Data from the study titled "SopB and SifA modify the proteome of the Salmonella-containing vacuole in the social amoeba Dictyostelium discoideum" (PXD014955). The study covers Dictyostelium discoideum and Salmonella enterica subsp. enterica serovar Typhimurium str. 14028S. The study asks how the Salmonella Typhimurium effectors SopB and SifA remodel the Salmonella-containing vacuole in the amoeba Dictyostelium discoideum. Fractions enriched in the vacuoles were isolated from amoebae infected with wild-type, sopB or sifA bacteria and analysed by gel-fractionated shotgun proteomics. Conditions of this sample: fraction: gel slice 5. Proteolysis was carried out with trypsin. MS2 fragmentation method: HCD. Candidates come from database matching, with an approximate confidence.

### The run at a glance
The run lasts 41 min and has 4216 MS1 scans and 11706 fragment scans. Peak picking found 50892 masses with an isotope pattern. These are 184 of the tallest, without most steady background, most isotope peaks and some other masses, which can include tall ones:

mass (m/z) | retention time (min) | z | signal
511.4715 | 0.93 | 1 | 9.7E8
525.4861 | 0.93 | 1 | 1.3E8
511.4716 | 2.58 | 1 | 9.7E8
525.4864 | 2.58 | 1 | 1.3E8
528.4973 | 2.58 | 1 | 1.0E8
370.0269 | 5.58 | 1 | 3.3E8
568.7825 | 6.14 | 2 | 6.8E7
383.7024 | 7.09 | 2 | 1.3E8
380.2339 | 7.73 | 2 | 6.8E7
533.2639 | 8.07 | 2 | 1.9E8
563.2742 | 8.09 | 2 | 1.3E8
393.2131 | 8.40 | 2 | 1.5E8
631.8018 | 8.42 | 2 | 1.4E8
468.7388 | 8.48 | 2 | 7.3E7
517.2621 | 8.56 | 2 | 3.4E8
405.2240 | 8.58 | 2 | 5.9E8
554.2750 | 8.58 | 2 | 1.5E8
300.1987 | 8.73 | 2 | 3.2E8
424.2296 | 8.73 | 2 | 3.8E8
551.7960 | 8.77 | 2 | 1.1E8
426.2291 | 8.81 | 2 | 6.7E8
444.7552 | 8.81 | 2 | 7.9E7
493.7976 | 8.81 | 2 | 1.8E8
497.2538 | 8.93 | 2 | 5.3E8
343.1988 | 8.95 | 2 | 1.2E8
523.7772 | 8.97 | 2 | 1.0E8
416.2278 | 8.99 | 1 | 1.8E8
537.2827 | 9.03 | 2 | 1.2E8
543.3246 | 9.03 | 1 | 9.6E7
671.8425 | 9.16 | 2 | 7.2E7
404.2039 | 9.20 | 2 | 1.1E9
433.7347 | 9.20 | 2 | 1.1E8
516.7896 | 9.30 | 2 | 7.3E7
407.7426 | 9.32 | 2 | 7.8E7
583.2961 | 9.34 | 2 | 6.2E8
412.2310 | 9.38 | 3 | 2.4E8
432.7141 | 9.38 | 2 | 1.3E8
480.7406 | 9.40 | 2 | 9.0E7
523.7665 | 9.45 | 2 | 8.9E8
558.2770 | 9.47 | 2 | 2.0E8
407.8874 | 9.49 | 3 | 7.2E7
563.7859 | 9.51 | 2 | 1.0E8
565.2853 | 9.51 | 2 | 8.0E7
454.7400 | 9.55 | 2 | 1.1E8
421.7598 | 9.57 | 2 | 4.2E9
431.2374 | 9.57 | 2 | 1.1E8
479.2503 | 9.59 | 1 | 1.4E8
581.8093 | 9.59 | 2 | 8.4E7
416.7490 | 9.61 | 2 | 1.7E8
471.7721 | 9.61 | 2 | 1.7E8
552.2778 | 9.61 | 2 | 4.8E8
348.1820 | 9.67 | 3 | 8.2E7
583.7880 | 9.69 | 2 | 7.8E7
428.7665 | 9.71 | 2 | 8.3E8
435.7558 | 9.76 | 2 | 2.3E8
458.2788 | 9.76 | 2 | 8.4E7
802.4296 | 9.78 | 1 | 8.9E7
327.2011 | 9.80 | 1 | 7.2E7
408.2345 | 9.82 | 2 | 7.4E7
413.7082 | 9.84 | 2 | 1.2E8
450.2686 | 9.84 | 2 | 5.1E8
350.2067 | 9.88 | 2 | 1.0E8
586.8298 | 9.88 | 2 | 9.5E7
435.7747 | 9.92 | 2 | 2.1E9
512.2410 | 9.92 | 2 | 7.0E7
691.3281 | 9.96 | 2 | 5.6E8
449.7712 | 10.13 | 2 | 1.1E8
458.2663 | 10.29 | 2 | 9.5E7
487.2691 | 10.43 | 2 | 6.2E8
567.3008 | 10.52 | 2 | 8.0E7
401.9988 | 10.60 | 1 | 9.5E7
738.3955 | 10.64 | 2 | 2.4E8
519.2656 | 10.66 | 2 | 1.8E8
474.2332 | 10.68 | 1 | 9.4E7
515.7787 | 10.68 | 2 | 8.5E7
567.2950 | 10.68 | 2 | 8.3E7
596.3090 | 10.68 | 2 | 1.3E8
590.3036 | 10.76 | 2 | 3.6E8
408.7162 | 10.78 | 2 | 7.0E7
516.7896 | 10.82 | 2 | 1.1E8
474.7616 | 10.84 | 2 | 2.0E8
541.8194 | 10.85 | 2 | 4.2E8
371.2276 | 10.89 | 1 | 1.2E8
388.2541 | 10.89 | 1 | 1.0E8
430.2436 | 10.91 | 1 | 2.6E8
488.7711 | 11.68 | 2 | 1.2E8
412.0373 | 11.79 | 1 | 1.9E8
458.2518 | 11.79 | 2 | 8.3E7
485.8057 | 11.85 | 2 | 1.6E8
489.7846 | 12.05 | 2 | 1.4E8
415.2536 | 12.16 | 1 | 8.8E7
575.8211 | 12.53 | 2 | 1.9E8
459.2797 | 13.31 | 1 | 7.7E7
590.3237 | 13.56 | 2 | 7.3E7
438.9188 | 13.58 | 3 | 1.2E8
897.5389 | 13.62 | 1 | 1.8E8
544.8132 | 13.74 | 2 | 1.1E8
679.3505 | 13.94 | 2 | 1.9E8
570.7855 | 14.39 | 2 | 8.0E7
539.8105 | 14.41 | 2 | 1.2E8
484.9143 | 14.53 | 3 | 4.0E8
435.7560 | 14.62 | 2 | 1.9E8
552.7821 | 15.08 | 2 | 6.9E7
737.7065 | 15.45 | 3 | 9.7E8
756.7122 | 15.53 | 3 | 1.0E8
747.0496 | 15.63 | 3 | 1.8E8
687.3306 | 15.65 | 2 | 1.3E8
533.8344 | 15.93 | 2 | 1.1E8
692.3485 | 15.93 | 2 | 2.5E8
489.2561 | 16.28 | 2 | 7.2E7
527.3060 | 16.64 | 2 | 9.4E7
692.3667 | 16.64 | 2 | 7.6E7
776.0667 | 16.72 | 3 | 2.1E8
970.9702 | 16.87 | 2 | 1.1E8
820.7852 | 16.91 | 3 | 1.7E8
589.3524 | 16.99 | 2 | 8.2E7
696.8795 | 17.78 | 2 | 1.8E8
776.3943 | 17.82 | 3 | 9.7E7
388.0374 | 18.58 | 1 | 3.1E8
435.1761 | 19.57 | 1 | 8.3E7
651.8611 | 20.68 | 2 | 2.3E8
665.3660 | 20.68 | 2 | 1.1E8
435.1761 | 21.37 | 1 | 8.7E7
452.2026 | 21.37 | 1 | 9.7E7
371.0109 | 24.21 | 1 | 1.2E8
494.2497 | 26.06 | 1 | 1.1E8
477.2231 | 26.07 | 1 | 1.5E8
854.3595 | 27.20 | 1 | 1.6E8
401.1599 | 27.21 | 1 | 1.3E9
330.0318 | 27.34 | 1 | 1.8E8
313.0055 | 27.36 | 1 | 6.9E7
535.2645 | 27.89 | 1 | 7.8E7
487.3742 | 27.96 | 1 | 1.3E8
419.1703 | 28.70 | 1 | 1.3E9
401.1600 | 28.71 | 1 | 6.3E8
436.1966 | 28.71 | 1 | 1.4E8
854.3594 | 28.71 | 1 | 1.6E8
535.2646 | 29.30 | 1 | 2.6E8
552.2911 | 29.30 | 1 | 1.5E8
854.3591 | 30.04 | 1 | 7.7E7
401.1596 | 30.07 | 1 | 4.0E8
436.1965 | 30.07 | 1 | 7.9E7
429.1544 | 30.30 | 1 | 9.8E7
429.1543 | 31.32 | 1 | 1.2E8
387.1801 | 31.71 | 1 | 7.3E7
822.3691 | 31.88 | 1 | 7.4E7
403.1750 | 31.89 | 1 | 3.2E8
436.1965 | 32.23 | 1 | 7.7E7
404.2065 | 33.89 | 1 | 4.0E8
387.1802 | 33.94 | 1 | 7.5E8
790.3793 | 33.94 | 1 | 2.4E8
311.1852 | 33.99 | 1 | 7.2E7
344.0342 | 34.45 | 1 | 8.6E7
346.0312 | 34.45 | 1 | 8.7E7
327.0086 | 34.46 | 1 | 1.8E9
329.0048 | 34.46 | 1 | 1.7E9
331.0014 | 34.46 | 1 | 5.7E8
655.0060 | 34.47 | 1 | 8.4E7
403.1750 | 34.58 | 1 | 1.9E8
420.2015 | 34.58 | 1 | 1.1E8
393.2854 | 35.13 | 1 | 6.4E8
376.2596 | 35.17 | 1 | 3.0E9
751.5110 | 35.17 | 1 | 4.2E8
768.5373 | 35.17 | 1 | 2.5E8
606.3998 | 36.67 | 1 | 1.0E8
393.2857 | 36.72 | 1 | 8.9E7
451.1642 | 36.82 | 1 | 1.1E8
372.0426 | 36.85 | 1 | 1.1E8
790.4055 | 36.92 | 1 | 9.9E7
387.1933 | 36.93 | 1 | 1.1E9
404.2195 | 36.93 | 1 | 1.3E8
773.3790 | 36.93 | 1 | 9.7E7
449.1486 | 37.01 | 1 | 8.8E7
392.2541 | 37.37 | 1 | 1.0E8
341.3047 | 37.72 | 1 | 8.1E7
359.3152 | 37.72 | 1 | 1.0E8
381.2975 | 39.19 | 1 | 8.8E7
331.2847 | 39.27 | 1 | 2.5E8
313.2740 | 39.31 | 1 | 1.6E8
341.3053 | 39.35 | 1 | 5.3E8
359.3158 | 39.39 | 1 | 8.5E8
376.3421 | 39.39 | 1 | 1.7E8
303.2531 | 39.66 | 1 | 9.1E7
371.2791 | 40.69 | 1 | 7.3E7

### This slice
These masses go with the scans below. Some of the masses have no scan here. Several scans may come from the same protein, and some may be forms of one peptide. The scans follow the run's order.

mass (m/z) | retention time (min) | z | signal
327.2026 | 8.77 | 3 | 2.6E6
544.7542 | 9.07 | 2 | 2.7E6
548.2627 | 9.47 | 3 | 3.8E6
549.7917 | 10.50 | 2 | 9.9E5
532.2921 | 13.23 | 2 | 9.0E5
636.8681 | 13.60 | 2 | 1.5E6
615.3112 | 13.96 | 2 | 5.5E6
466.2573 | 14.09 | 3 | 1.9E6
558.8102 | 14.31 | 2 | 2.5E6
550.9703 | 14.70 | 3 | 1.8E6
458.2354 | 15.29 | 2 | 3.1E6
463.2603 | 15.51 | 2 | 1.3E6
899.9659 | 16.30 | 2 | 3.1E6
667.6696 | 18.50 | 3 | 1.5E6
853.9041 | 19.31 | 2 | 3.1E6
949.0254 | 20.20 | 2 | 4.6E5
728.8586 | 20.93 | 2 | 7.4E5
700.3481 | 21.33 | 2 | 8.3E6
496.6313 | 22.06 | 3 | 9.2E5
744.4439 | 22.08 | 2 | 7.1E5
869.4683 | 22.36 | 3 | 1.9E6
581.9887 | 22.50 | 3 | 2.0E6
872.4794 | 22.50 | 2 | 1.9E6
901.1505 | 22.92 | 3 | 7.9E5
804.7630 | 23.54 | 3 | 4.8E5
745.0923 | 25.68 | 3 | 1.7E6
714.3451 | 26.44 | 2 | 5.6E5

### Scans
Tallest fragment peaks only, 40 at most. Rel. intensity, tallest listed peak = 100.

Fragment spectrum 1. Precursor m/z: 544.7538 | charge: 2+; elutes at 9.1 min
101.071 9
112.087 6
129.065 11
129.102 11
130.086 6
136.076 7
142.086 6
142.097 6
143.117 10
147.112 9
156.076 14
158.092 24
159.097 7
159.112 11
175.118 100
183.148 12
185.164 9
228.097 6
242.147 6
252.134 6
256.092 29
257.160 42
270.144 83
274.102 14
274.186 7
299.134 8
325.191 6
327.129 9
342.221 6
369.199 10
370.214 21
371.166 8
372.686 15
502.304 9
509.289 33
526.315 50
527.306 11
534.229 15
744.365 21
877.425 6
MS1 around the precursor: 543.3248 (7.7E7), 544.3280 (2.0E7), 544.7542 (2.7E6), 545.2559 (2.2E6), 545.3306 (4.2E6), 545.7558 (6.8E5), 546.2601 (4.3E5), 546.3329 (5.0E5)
ID: DGTAPIYGSAH, probability 99%
Ions assigned:
Y immonium: 136.076
y1: 156.076
b3-H2O: 256.092
b3: 274.102
b4-H2O: 327.129
y4: 371.166
y7²⁺: 372.686
y5: 534.229
y7: 744.365

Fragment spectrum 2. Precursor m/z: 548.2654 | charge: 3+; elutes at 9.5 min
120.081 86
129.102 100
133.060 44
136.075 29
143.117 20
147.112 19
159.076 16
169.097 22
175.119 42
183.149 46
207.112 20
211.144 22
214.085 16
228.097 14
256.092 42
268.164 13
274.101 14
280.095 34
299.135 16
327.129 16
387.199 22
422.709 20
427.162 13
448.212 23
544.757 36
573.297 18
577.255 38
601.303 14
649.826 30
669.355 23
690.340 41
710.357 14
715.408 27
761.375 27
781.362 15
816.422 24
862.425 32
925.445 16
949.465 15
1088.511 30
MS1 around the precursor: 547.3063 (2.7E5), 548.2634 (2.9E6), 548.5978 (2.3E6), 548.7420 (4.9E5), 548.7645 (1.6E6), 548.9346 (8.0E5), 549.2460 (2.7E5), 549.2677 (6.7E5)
Compared with scan 1, the neutral mass is about 554.28 Da heavier. Recurring here: scan 1's b3. Moved by the same mass, divided by the ion's charge: scan 1's y1 to 710.357 (y6 here), y4 to 925.445 (y9 here), y5 to 1088.511 (y10 here), y7²⁺ to 649.826 (y12²⁺ here).
ID: DGTAPIYGSAHSVPDR, probability 99%
Ions assigned:
Y immonium: 136.075
y1: 175.119
b3-H2O: 256.092
b3: 274.101
b4-H2O: 327.129
y3: 387.199
y10²⁺: 544.757
y5: 573.297
y11²⁺: 601.303
y12²⁺: 649.826
y6: 710.357
y9: 925.445
y10: 1088.511
Further peaks fit a co-eluting peptide: FSTALESADR (2+), giving y4 448.212, y5 577.255, y6 690.340, y7 761.375, y8 862.425

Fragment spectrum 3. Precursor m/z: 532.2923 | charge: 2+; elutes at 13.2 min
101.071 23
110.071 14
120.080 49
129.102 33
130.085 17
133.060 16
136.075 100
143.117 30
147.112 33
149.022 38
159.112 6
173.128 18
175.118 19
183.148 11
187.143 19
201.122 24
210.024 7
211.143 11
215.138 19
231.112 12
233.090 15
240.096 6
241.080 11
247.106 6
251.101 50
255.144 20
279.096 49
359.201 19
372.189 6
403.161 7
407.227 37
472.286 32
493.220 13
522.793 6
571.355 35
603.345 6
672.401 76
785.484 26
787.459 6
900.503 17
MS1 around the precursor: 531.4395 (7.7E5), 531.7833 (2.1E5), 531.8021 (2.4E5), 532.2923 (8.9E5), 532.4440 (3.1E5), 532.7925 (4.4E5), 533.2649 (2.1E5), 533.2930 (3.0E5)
ID: YDITVISPR, probability 99%
Ions assigned:
Y immonium: 136.075
int. TV-CO: 173.128
y1: 175.118
int. IT-CO: 187.143
int. TV: 201.122
int. IT: 215.138
a2: 251.101
y2-NH3: 255.144
b2: 279.096
y3: 359.201
y4: 472.286
y5: 571.355
y6: 672.401
y7: 785.484
y8: 900.503

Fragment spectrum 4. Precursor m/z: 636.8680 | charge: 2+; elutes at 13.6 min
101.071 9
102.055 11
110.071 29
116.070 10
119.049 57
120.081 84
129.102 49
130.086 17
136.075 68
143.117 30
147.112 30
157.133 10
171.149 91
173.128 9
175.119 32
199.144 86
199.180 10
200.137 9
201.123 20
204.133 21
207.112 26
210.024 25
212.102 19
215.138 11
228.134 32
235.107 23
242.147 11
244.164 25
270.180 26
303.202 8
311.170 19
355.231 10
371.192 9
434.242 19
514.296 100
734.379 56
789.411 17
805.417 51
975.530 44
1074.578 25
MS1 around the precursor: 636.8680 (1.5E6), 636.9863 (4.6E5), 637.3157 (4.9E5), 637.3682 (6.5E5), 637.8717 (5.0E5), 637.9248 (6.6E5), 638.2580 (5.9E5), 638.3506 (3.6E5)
ID: VVVGLAGYPNVGK, probability 99%
Ions assigned:
y1-H2O: 129.102
y1-NH3: 130.086
Y immonium: 136.075
y1: 147.112
a2: 171.149
b2: 199.144
y2: 204.133
int. PN: 212.102
int. GLA: 242.147
int. VGL: 270.180
y3: 303.202
int. PNV: 311.170
b4: 355.231
y5: 514.296
y7: 734.379
y8: 805.417
y10: 975.530

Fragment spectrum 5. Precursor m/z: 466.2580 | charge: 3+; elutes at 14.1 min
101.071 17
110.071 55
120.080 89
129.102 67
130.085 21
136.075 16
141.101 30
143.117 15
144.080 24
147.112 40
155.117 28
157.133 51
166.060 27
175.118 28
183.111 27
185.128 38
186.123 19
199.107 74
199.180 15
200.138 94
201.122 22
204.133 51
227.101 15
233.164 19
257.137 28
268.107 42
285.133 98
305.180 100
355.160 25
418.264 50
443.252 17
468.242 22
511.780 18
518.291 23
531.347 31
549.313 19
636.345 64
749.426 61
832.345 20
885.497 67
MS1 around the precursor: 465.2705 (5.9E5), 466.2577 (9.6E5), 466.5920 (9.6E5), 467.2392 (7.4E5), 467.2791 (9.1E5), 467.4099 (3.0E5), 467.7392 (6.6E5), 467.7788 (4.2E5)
ID: NLFHPEQLITGK, probability 99%
Ions assigned:
Q immonium: 101.071
H immonium: 110.071
F immonium: 120.080
y1-H2O: 129.102
y1-NH3: 130.085
y1: 147.112
y2-H2O: 186.123
int. PE-CO: 199.107
a2: 200.138
y4-NH3²⁺: 201.122
y2: 204.133
int. PE: 227.101
int. FH-CO: 257.137
int. FH: 285.133
y3: 305.180
int. PEQ: 355.160
y4: 418.264
y8²⁺: 443.252
int. PEQL: 468.242
y9²⁺: 511.780
y5: 531.347
y8: 885.497

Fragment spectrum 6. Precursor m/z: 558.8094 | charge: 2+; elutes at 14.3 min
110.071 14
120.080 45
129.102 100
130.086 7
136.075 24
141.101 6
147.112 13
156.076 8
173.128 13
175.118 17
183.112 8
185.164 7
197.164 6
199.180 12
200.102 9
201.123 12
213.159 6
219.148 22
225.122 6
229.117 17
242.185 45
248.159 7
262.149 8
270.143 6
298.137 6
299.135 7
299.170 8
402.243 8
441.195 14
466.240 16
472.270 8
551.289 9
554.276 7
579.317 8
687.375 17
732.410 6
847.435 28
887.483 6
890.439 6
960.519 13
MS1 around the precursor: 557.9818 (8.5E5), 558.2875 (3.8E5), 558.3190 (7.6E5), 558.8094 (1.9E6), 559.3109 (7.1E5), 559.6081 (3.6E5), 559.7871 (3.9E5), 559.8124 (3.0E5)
ID: IDSLGLDGIGR as its M+1 isotope, probability 75%; else none of these, probability 25%
Ions assigned:
y1: 175.118
a2: 201.123
b2: 229.117
b3-H2O: 298.137
y4: 402.243
y7: 687.375
y9: 887.483

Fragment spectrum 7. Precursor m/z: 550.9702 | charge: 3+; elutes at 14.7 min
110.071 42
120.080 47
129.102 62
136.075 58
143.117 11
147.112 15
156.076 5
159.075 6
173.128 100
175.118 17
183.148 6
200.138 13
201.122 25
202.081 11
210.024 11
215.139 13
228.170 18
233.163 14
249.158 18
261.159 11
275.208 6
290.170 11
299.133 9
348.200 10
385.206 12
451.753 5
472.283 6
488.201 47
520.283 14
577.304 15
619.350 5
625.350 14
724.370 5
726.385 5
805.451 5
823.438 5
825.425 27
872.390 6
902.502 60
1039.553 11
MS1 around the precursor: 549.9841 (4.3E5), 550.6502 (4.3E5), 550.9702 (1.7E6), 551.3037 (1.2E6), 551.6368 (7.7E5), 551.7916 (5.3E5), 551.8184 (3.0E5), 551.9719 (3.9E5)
ID: SLSNPLHPSVFPSIR, probability 99%
Ions assigned:
H immonium: 110.071
F immonium: 120.080
a2: 173.128
y1: 175.118
b2: 201.122
int. SN: 202.081
int. SNP: 299.133
int. PLH: 348.200
y8²⁺: 451.753
y4: 472.283
y9²⁺: 520.283
y5: 619.350
y11²⁺: 625.350
y7: 805.451
y8: 902.502
y9: 1039.553

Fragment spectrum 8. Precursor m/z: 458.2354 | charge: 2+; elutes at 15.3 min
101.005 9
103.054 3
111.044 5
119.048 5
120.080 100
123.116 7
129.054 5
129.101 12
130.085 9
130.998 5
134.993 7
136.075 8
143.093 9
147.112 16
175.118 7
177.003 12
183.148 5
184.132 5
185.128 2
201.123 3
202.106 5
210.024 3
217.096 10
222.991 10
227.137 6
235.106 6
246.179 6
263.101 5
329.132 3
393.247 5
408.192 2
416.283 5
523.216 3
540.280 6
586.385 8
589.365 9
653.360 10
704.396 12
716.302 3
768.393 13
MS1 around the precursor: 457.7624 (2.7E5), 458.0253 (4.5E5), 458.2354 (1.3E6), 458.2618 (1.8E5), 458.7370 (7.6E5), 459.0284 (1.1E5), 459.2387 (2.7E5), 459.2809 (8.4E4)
ID: FDLM[Oxidation]FVK, probability 99%
Ions assigned:
F immonium: 120.080
y1-H2O: 129.101
y1-NH3: 130.085
y1: 147.112
a2: 235.106
y2: 246.179
b2: 263.101
y3: 393.247
int. LM[Oxidation]F: 408.192
b4: 523.216
y4: 540.280
y5-CH4SO: 589.365
y5: 653.360
y6-CH4SO: 704.396
y6: 768.393

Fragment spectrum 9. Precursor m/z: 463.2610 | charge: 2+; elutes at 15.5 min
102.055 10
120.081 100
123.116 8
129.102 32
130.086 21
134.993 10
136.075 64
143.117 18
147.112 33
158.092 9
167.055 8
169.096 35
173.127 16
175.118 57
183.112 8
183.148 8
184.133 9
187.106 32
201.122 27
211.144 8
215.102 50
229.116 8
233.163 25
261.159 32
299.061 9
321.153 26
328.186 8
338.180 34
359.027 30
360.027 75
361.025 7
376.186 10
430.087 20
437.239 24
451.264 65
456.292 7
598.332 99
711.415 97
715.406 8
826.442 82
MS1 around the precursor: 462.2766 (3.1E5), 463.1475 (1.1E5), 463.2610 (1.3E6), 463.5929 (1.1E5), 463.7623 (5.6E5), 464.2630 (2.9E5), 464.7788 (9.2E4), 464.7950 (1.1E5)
ID: VDLFIYR, probability 99%
Ions assigned:
F immonium: 120.081
Y immonium: 136.075
y1-NH3: 158.092
y1: 175.118
a2: 187.106
int. DL-CO: 201.122
b2: 215.102
int. DL: 229.116
int. LF-CO: 233.163
int. LF: 261.159
y2-NH3: 321.153
b3: 328.186
y2: 338.180
int. DLF: 376.186
y3: 451.264
y4: 598.332
y5: 711.415
y6: 826.442

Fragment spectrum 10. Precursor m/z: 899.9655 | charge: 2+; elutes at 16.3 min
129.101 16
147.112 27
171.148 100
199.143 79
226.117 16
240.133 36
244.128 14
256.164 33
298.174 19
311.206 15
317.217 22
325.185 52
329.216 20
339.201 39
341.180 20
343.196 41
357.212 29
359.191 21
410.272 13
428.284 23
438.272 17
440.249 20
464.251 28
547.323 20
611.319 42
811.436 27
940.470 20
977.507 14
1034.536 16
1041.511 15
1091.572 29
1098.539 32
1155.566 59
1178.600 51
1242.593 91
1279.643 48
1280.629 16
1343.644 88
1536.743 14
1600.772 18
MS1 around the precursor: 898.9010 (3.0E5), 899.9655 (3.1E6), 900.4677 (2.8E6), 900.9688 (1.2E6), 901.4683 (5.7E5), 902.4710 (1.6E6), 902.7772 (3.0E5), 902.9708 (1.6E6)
ID: VVGSLTSGGTESIFM[Oxidation]AVK, probability 99%
Ions assigned:
y1-H2O: 129.101
y1: 147.112
a2: 171.148
b2: 199.143
int. VGS-H2O: 226.117
int. VGS: 244.128
b3: 256.164
y3: 317.217
b4-H2O: 325.185
b4: 343.196
int. VGSL: 357.212
int. GSLT: 359.191
b5-H2O: 438.272
y4: 464.251
y5-CH4SO: 547.323
y5: 611.319
y7: 811.436
y8: 940.470
y11-CH4SO: 1091.572
y10: 1098.539
y11: 1155.566
y12-CH4SO: 1178.600
y12: 1242.593
y13-CH4SO: 1279.643
y13: 1343.644
y16: 1600.772

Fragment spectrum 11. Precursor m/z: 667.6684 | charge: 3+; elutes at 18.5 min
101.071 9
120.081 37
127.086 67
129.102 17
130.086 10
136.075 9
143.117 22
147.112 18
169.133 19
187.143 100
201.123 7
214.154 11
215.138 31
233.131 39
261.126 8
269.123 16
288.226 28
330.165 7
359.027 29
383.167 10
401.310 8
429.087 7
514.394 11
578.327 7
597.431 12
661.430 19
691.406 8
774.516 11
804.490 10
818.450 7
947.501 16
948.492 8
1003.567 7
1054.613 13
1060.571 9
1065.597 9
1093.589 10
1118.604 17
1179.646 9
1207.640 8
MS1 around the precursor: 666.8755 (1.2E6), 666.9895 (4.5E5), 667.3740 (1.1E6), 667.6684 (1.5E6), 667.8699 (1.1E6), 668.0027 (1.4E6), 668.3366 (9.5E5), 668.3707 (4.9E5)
ID: M[Oxidation]IGM[Oxidation]ESLFIEDLKDSIK, probability 90%
Ions assigned:
F immonium: 120.081
y1-H2O: 129.102
y1-NH3: 130.086
y1: 147.112
a2: 233.131
b2: 261.126
int. ESL: 330.165
y7: 818.450
y8: 947.501
y9: 1060.571
y10: 1207.640

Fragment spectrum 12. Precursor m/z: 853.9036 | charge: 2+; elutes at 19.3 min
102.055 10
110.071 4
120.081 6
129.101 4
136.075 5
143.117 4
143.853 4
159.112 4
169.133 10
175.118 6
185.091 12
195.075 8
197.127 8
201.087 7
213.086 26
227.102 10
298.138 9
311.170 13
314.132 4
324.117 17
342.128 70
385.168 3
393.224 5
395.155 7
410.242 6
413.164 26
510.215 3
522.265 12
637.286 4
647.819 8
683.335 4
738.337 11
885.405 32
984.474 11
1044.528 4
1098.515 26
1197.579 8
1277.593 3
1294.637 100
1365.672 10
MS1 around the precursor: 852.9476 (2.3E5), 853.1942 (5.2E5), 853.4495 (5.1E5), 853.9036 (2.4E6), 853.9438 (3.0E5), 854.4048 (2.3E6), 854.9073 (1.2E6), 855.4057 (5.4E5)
ID: DPEAPVNVFTDEFAR, probability 99%
Ions assigned:
E immonium: 102.055
F immonium: 120.081
int. PV-CO: 169.133
y1: 175.118
a2: 185.091
b2-H2O: 195.075
int. PV: 197.127
int. EA: 201.087
b2: 213.086
int. PE: 227.102
int. PEA: 298.138
int. PVN: 311.170
a3: 314.132
b3-H2O: 324.117
b3: 342.128
a4: 385.168
y3: 393.224
b4-H2O: 395.155
b4: 413.164
b5: 510.215
y4: 522.265
y5: 637.286
y11²⁺: 647.819
y12²⁺: 683.335
y6: 738.337
y7: 885.405
y8: 984.474
y9: 1098.515
y10: 1197.579
y11: 1294.637
y12: 1365.672

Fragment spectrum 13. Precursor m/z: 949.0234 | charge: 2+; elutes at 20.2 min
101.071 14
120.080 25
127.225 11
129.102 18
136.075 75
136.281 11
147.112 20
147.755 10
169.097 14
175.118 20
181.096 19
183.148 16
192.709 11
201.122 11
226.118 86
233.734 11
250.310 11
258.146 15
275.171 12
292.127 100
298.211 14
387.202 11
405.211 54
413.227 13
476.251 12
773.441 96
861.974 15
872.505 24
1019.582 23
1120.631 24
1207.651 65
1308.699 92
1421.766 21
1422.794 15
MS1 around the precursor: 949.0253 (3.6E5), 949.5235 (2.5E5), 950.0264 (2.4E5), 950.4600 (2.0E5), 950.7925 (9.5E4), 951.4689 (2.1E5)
ID: YQLALTSTFVPTTLVSR, probability 99%
Ions assigned:
Q immonium: 101.071
F immonium: 120.080
Y immonium: 136.075
y1: 175.118
b2: 292.127
int. LAL: 298.211
b3-H2O: 387.202
b3: 405.211
b4: 476.251
y7: 773.441
y8: 872.505
y9: 1019.582
y10: 1120.631
y11: 1207.651
y12: 1308.699
y13: 1421.766

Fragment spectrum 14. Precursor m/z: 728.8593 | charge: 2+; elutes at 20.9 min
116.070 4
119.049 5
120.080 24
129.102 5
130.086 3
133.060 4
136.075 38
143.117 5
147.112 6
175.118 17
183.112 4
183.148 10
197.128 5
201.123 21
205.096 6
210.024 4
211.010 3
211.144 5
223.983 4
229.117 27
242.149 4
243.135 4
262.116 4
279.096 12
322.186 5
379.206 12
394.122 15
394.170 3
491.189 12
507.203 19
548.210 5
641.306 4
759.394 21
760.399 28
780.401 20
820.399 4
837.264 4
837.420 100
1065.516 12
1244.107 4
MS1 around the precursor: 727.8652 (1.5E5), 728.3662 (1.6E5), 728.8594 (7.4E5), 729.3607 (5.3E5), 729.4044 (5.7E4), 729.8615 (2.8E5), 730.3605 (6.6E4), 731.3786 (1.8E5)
ID: LDYDIPVFD[Carbamidomethyl]FR, probability 70%; else none of these, probability 30%
Ions assigned:
F immonium: 120.080
Y immonium: 136.075
y1: 175.118
int. IP-CO: 183.148
int. PV: 197.128
a2: 201.123
int. IP: 211.144
b2: 229.117
int. DY: 279.096
y2: 322.186
int. DYD: 394.122
b4: 507.203
y4: 641.306
y6-NH3: 820.399
y6: 837.420

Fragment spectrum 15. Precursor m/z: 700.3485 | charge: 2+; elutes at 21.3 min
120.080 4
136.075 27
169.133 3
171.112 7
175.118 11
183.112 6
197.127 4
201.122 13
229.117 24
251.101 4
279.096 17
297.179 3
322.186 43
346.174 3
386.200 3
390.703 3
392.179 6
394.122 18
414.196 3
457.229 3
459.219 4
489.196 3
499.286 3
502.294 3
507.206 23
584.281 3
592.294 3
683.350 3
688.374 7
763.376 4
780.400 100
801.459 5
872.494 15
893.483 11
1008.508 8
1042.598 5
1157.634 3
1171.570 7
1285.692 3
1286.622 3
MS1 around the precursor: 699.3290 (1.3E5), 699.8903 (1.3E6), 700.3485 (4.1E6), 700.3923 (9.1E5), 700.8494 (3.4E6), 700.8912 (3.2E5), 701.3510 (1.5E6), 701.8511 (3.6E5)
ID: LDYDIPVFDFR, probability 99%
Ions assigned:
F immonium: 120.080
Y immonium: 136.075
int. PV-CO: 169.133
y1: 175.118
int. PV: 197.127
a2: 201.122
b2: 229.117
int. DY-CO: 251.101
int. DY: 279.096
y2: 322.186
y6²⁺: 390.703
b3: 392.179
int. DYD: 394.122
int. PVFD: 459.219
b4-H2O: 489.196
b4: 507.206
y4: 584.281
y5: 683.350
y6-NH3: 763.376
y6: 780.400
y7: 893.483
y8: 1008.508
y9: 1171.570
Further peaks fit a co-eluting peptide: IGADGIALWLVDR (2+), giving b2 171.112, b5 414.196, y4 502.294, y5 688.374, y6 801.459, y7 872.494, y9 1042.598

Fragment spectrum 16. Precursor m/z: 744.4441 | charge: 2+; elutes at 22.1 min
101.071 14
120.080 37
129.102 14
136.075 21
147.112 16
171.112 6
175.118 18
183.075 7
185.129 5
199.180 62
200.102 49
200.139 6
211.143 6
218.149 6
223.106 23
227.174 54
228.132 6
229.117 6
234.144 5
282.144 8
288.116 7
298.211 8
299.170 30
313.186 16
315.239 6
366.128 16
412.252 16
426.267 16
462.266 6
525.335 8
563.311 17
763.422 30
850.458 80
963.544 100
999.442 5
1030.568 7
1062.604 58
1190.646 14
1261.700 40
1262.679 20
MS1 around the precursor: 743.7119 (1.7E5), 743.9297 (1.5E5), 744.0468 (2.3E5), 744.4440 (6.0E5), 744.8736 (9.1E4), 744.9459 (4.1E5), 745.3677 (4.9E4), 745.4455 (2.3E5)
ID: LIAQVISSLTSSLR, probability 99%
Ions assigned:
Q immonium: 101.071
y1: 175.118
int. IA: 185.129
a2: 199.180
int. AQ: 200.102
int. QV-CO: 200.139
b2: 227.174
int. QV: 228.132
b3: 298.211
int. AQV: 299.170
int. IAQ: 313.186
int. IAQV: 412.252
b4: 426.267
y4: 462.266
b5: 525.335
y5: 563.311
y7: 763.422
y8: 850.458
y9: 963.544
y10: 1062.604
y12: 1261.700

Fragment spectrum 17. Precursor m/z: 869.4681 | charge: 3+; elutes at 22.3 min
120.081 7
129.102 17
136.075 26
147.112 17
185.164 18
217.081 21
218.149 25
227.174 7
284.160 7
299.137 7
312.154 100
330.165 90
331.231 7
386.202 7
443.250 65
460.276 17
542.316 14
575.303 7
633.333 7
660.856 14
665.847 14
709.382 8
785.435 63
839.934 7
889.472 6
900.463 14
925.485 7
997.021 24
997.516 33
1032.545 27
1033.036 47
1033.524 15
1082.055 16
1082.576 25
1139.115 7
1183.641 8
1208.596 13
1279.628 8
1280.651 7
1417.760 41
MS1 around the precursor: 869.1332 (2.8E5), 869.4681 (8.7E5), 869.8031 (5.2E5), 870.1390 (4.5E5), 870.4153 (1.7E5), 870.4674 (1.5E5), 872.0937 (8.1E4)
ID: DTILVAGSAVNFPHGIIDPIDEIAK as its M+1 isotope, probability 99%
Ions assigned:
F immonium: 120.081
y1-H2O: 129.102
y1: 147.112
b2: 217.081
y2: 218.149
int. IL: 227.174
b3-H2O: 312.154
b3: 330.165
y3: 331.231
b4: 443.250
y4: 460.276
b5: 542.316
y5: 575.303
int. PHGIID: 633.333
y12²⁺: 660.856
y13²⁺: 709.382
y7: 785.435
y15²⁺: 839.934
y16²⁺: 889.472
y8: 900.463
y19²⁺: 997.021
y19²⁺ iso1: 997.516
y20²⁺: 1032.545
y21²⁺: 1082.055
y11: 1183.641
y13: 1417.760

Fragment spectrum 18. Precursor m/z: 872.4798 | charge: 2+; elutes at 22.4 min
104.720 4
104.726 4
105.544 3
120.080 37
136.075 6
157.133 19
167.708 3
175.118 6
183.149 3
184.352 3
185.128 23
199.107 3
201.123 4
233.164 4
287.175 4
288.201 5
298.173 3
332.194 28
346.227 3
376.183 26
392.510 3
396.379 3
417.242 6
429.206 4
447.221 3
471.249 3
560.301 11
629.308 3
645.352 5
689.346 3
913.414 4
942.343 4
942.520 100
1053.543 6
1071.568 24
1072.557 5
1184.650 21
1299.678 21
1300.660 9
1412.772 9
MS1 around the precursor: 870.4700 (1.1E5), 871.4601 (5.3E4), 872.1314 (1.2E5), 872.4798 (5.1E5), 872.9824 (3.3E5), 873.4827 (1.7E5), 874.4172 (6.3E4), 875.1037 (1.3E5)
ID: AIFLDLEPTVIDEIR, probability 99%
Ions assigned:
F immonium: 120.080
a2: 157.133
y1: 175.118
b2: 185.128
int. PT: 199.107
int. TV: 201.123
y2: 288.201
int. PTV: 298.173
b3: 332.194
int. FLD: 376.183
y3: 417.242
b5: 560.301
y5: 645.352
y8: 942.520
y9-H2O: 1053.543
y9: 1071.568
y10: 1184.650
y11: 1299.678
y12: 1412.772

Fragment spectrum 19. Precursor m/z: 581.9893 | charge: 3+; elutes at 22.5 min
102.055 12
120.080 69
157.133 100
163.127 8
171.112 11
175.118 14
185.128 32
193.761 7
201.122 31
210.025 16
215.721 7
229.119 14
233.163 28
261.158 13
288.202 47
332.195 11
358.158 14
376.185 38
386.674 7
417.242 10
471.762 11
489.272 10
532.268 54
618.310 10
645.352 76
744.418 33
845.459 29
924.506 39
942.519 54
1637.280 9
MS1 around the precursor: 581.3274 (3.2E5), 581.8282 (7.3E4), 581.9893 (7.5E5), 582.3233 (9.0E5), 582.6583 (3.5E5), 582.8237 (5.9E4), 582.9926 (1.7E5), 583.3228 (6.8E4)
The same neutral mass as scan 18, at another charge and at about the same time. Recurring here: scan 18's b2, b3, y1, y2, y3, y5 and y8.
ID: AIFLDLEPTVIDEIR, probability 99%
Ions assigned:
E immonium: 102.055
F immonium: 120.080
a2: 157.133
y1: 175.118
b2: 185.128
int. TV: 201.122
int. IF-CO: 233.163
int. IF: 261.158
y2: 288.202
b3: 332.195
int. DLE: 358.158
int. FLD: 376.185
y3: 417.242
y8²⁺: 471.762
y4: 532.268
y5: 645.352
y6: 744.418
y7: 845.459
y8-H2O: 924.506
y8: 942.519

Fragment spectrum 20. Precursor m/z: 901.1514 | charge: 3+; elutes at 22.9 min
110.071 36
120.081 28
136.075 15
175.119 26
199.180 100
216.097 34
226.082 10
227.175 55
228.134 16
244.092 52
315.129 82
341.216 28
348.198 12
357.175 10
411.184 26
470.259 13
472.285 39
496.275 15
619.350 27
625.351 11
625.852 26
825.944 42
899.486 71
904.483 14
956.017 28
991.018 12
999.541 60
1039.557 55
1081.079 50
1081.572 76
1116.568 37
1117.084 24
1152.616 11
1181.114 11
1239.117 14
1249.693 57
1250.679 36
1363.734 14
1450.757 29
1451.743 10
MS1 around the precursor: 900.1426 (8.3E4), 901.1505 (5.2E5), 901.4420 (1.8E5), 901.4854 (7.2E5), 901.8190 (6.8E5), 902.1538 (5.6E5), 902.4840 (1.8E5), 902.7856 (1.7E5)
Against scan 7, this peptide measures about 1050.54 Da heavier. Recurring here: scan 7's y1, y4, y5, y9 and y11²⁺.
ID: LLNEAYSLFSLSNPLHPSVFPSIR, probability 99%
Ions assigned:
H immonium: 110.071
F immonium: 120.081
Y immonium: 136.075
y1: 175.119
a2: 199.180
int. NE-CO: 216.097
int. NE-H2O: 226.082
b2: 227.175
y4-NH3²⁺: 228.134
int. NE: 244.092
int. NEA: 315.129
b3: 341.216
int. PLH: 348.198
int. LNE: 357.175
b4: 470.259
y4: 472.285
y5: 619.350
y11²⁺: 625.351
y15²⁺: 825.944
y16²⁺: 899.486
b8: 904.483
y17²⁺: 956.017
y18-NH3²⁺: 991.018
y18²⁺: 999.541
y9: 1039.557
y19²⁺: 1081.079
y19²⁺ iso1: 1081.572
y20²⁺: 1116.568
y21²⁺: 1181.114
y11: 1249.693
y12: 1363.734
y13: 1450.757

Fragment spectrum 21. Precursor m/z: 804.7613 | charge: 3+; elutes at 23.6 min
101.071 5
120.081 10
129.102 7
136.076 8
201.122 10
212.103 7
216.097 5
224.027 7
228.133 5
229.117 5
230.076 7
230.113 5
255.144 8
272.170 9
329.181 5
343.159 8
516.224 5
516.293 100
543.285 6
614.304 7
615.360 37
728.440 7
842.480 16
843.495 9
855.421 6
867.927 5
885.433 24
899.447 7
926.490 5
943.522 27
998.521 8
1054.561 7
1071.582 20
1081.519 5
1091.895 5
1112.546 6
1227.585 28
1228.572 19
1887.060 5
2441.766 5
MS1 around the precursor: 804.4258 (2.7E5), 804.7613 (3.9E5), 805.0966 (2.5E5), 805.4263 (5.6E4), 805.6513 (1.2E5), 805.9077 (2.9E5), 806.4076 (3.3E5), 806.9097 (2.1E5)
ID: FPGQLNLDINDIQTNLVPFPR as its M+1 isotope, probability 98%
Ions assigned:
Q immonium: 101.071
F immonium: 120.081
int. LD-CO: 201.122
int. TN: 216.097
int. LN: 228.133
int. LD: 229.117
int. ND: 230.076
int. QT: 230.113
y2-NH3: 255.144
y2: 272.170
int. TNL: 329.181
int. NLD: 343.159
y4: 516.293
b5: 543.285
y5: 615.360
y6: 728.440
y7: 842.480
b8: 885.433
y16-NH3²⁺: 926.490
y8: 943.522
b9: 998.521
y9-NH3: 1054.561
y9: 1071.582
b10: 1112.546
b11: 1227.585

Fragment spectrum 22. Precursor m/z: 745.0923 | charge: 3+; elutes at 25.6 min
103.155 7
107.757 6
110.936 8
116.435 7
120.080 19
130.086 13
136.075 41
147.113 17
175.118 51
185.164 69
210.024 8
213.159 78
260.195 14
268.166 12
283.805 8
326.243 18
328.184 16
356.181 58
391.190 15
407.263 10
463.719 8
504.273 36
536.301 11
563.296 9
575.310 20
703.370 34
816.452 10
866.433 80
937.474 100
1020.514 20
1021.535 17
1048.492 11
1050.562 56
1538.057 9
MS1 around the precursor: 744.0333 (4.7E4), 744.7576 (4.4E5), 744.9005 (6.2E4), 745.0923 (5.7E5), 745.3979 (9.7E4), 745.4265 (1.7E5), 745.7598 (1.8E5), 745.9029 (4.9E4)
ID: LVLATAGITAASILAYQAITDR as its M+1 isotope, probability 90%
Ions assigned:
Y immonium: 136.075
y1: 175.118
a2: 185.164
b2: 213.159
b3: 326.243
y3: 391.190
y4: 504.273
y5: 575.310
y6: 703.370
y7: 866.433
y8: 937.474
y9: 1050.562

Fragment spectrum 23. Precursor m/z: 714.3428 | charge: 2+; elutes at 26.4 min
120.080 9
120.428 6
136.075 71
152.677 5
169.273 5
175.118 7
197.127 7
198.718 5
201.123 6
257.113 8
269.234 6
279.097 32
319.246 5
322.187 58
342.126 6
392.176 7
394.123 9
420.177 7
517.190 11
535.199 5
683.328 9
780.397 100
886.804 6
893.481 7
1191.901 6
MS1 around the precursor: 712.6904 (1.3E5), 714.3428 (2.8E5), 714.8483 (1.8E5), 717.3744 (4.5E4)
Against scan 15, this peptide measures about 27.99 Da heavier. The peaks in common include scan 15's y1, y2, y6 and y7. Moved by the same mass: scan 15's b2 to 257.113, b3 to 420.177, b4 to 535.199.
ID: [Formyl]-LDYDIPVFDFR, probability 85%; else none of these, probability 15%
Ions assigned:
F immonium: 120.080
Y immonium: 136.075
y1: 175.118
int. PV: 197.127
b2: 257.113
int. DY: 279.097
y2: 322.187
a3: 392.176
int. DYD: 394.123
b3: 420.177
b4-H2O: 517.190
b4: 535.199
y6: 780.397
y7: 893.481

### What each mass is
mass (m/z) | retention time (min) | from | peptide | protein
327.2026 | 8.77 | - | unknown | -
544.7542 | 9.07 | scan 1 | DGTAPIYGSAH | sglA
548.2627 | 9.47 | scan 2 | DGTAPIYGSAHSVPDR | sglA
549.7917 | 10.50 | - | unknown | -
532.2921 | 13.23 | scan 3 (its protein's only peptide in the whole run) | YDITVISPR | DDB_G0270104 (rests on one peptide)
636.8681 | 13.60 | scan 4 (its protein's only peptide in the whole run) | VVVGLAGYPNVGK | Unclassified GTPase (Q54AQ0) (rests on one peptide)
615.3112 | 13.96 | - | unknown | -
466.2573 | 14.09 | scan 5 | NLFHPEQLITGK | tubA
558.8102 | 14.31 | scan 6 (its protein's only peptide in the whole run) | IDSLGLDGIGR as its M+1 isotope (uncertain) | far1, if the peptide is right (rests on one peptide)
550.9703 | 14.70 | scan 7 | SLSNPLHPSVFPSIR | sglA
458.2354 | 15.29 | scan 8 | FDLM[Oxidation]FVK | tubA
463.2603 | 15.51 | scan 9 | VDLFIYR | rpsA
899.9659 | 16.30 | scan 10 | VVGSLTSGGTESIFM[Oxidation]AVK | sglA
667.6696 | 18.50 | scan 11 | M[Oxidation]IGM[Oxidation]ESLFIEDLKDSIK | sglA
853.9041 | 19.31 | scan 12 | DPEAPVNVFTDEFAR | lmpB
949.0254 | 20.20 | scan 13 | YQLALTSTFVPTTLVSR | lmpB
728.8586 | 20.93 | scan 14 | LDYDIPVFD[Carbamidomethyl]FR (uncertain) | sglA, if the peptide is right
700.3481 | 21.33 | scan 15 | LDYDIPVFDFR | sglA
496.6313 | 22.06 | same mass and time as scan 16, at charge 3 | LIAQVISSLTSSLR | tubA
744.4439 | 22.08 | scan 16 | LIAQVISSLTSSLR | tubA
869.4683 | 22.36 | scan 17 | DTILVAGSAVNFPHGIIDPIDEIAK as its M+1 isotope | sglA
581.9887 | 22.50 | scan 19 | AIFLDLEPTVIDEIR | tubA
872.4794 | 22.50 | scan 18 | AIFLDLEPTVIDEIR | tubA
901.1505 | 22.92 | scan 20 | LLNEAYSLFSLSNPLHPSVFPSIR | sglA
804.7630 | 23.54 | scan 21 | FPGQLNLDINDIQTNLVPFPR as its M+1 isotope | tubA
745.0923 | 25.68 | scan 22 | LVLATAGITAASILAYQAITDR as its M+1 isotope | sglA
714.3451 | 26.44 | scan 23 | [Formyl]-LDYDIPVFDFR | sglA

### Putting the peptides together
- Scans 1, 2, 7, 10, 11, 15, 17, 20, 22 and 23: 9 peptides of Sphingosine-1-phosphate lyase (sglA, Q54RV9). These scans cover residues 16-37, 131-154, 174-191, 251-275, 301-311, 460-476 and 488-503 of its 528 residues. Scan 14 may belong here too.
- Scans 5, 8, 16, 18, 19 and 21: 5 peptides of Tubulin alpha chain (tubA, P32255). These scans cover residues 71-85, 91-102, 237-271 and 404-410 of its 457 residues.
- Scans 12 and 13: 2 peptides of Lysosome membrane protein 2-B (lmpB, Q9BKJ9). These scans cover residues 297-313 and 551-565 of its 755 residues.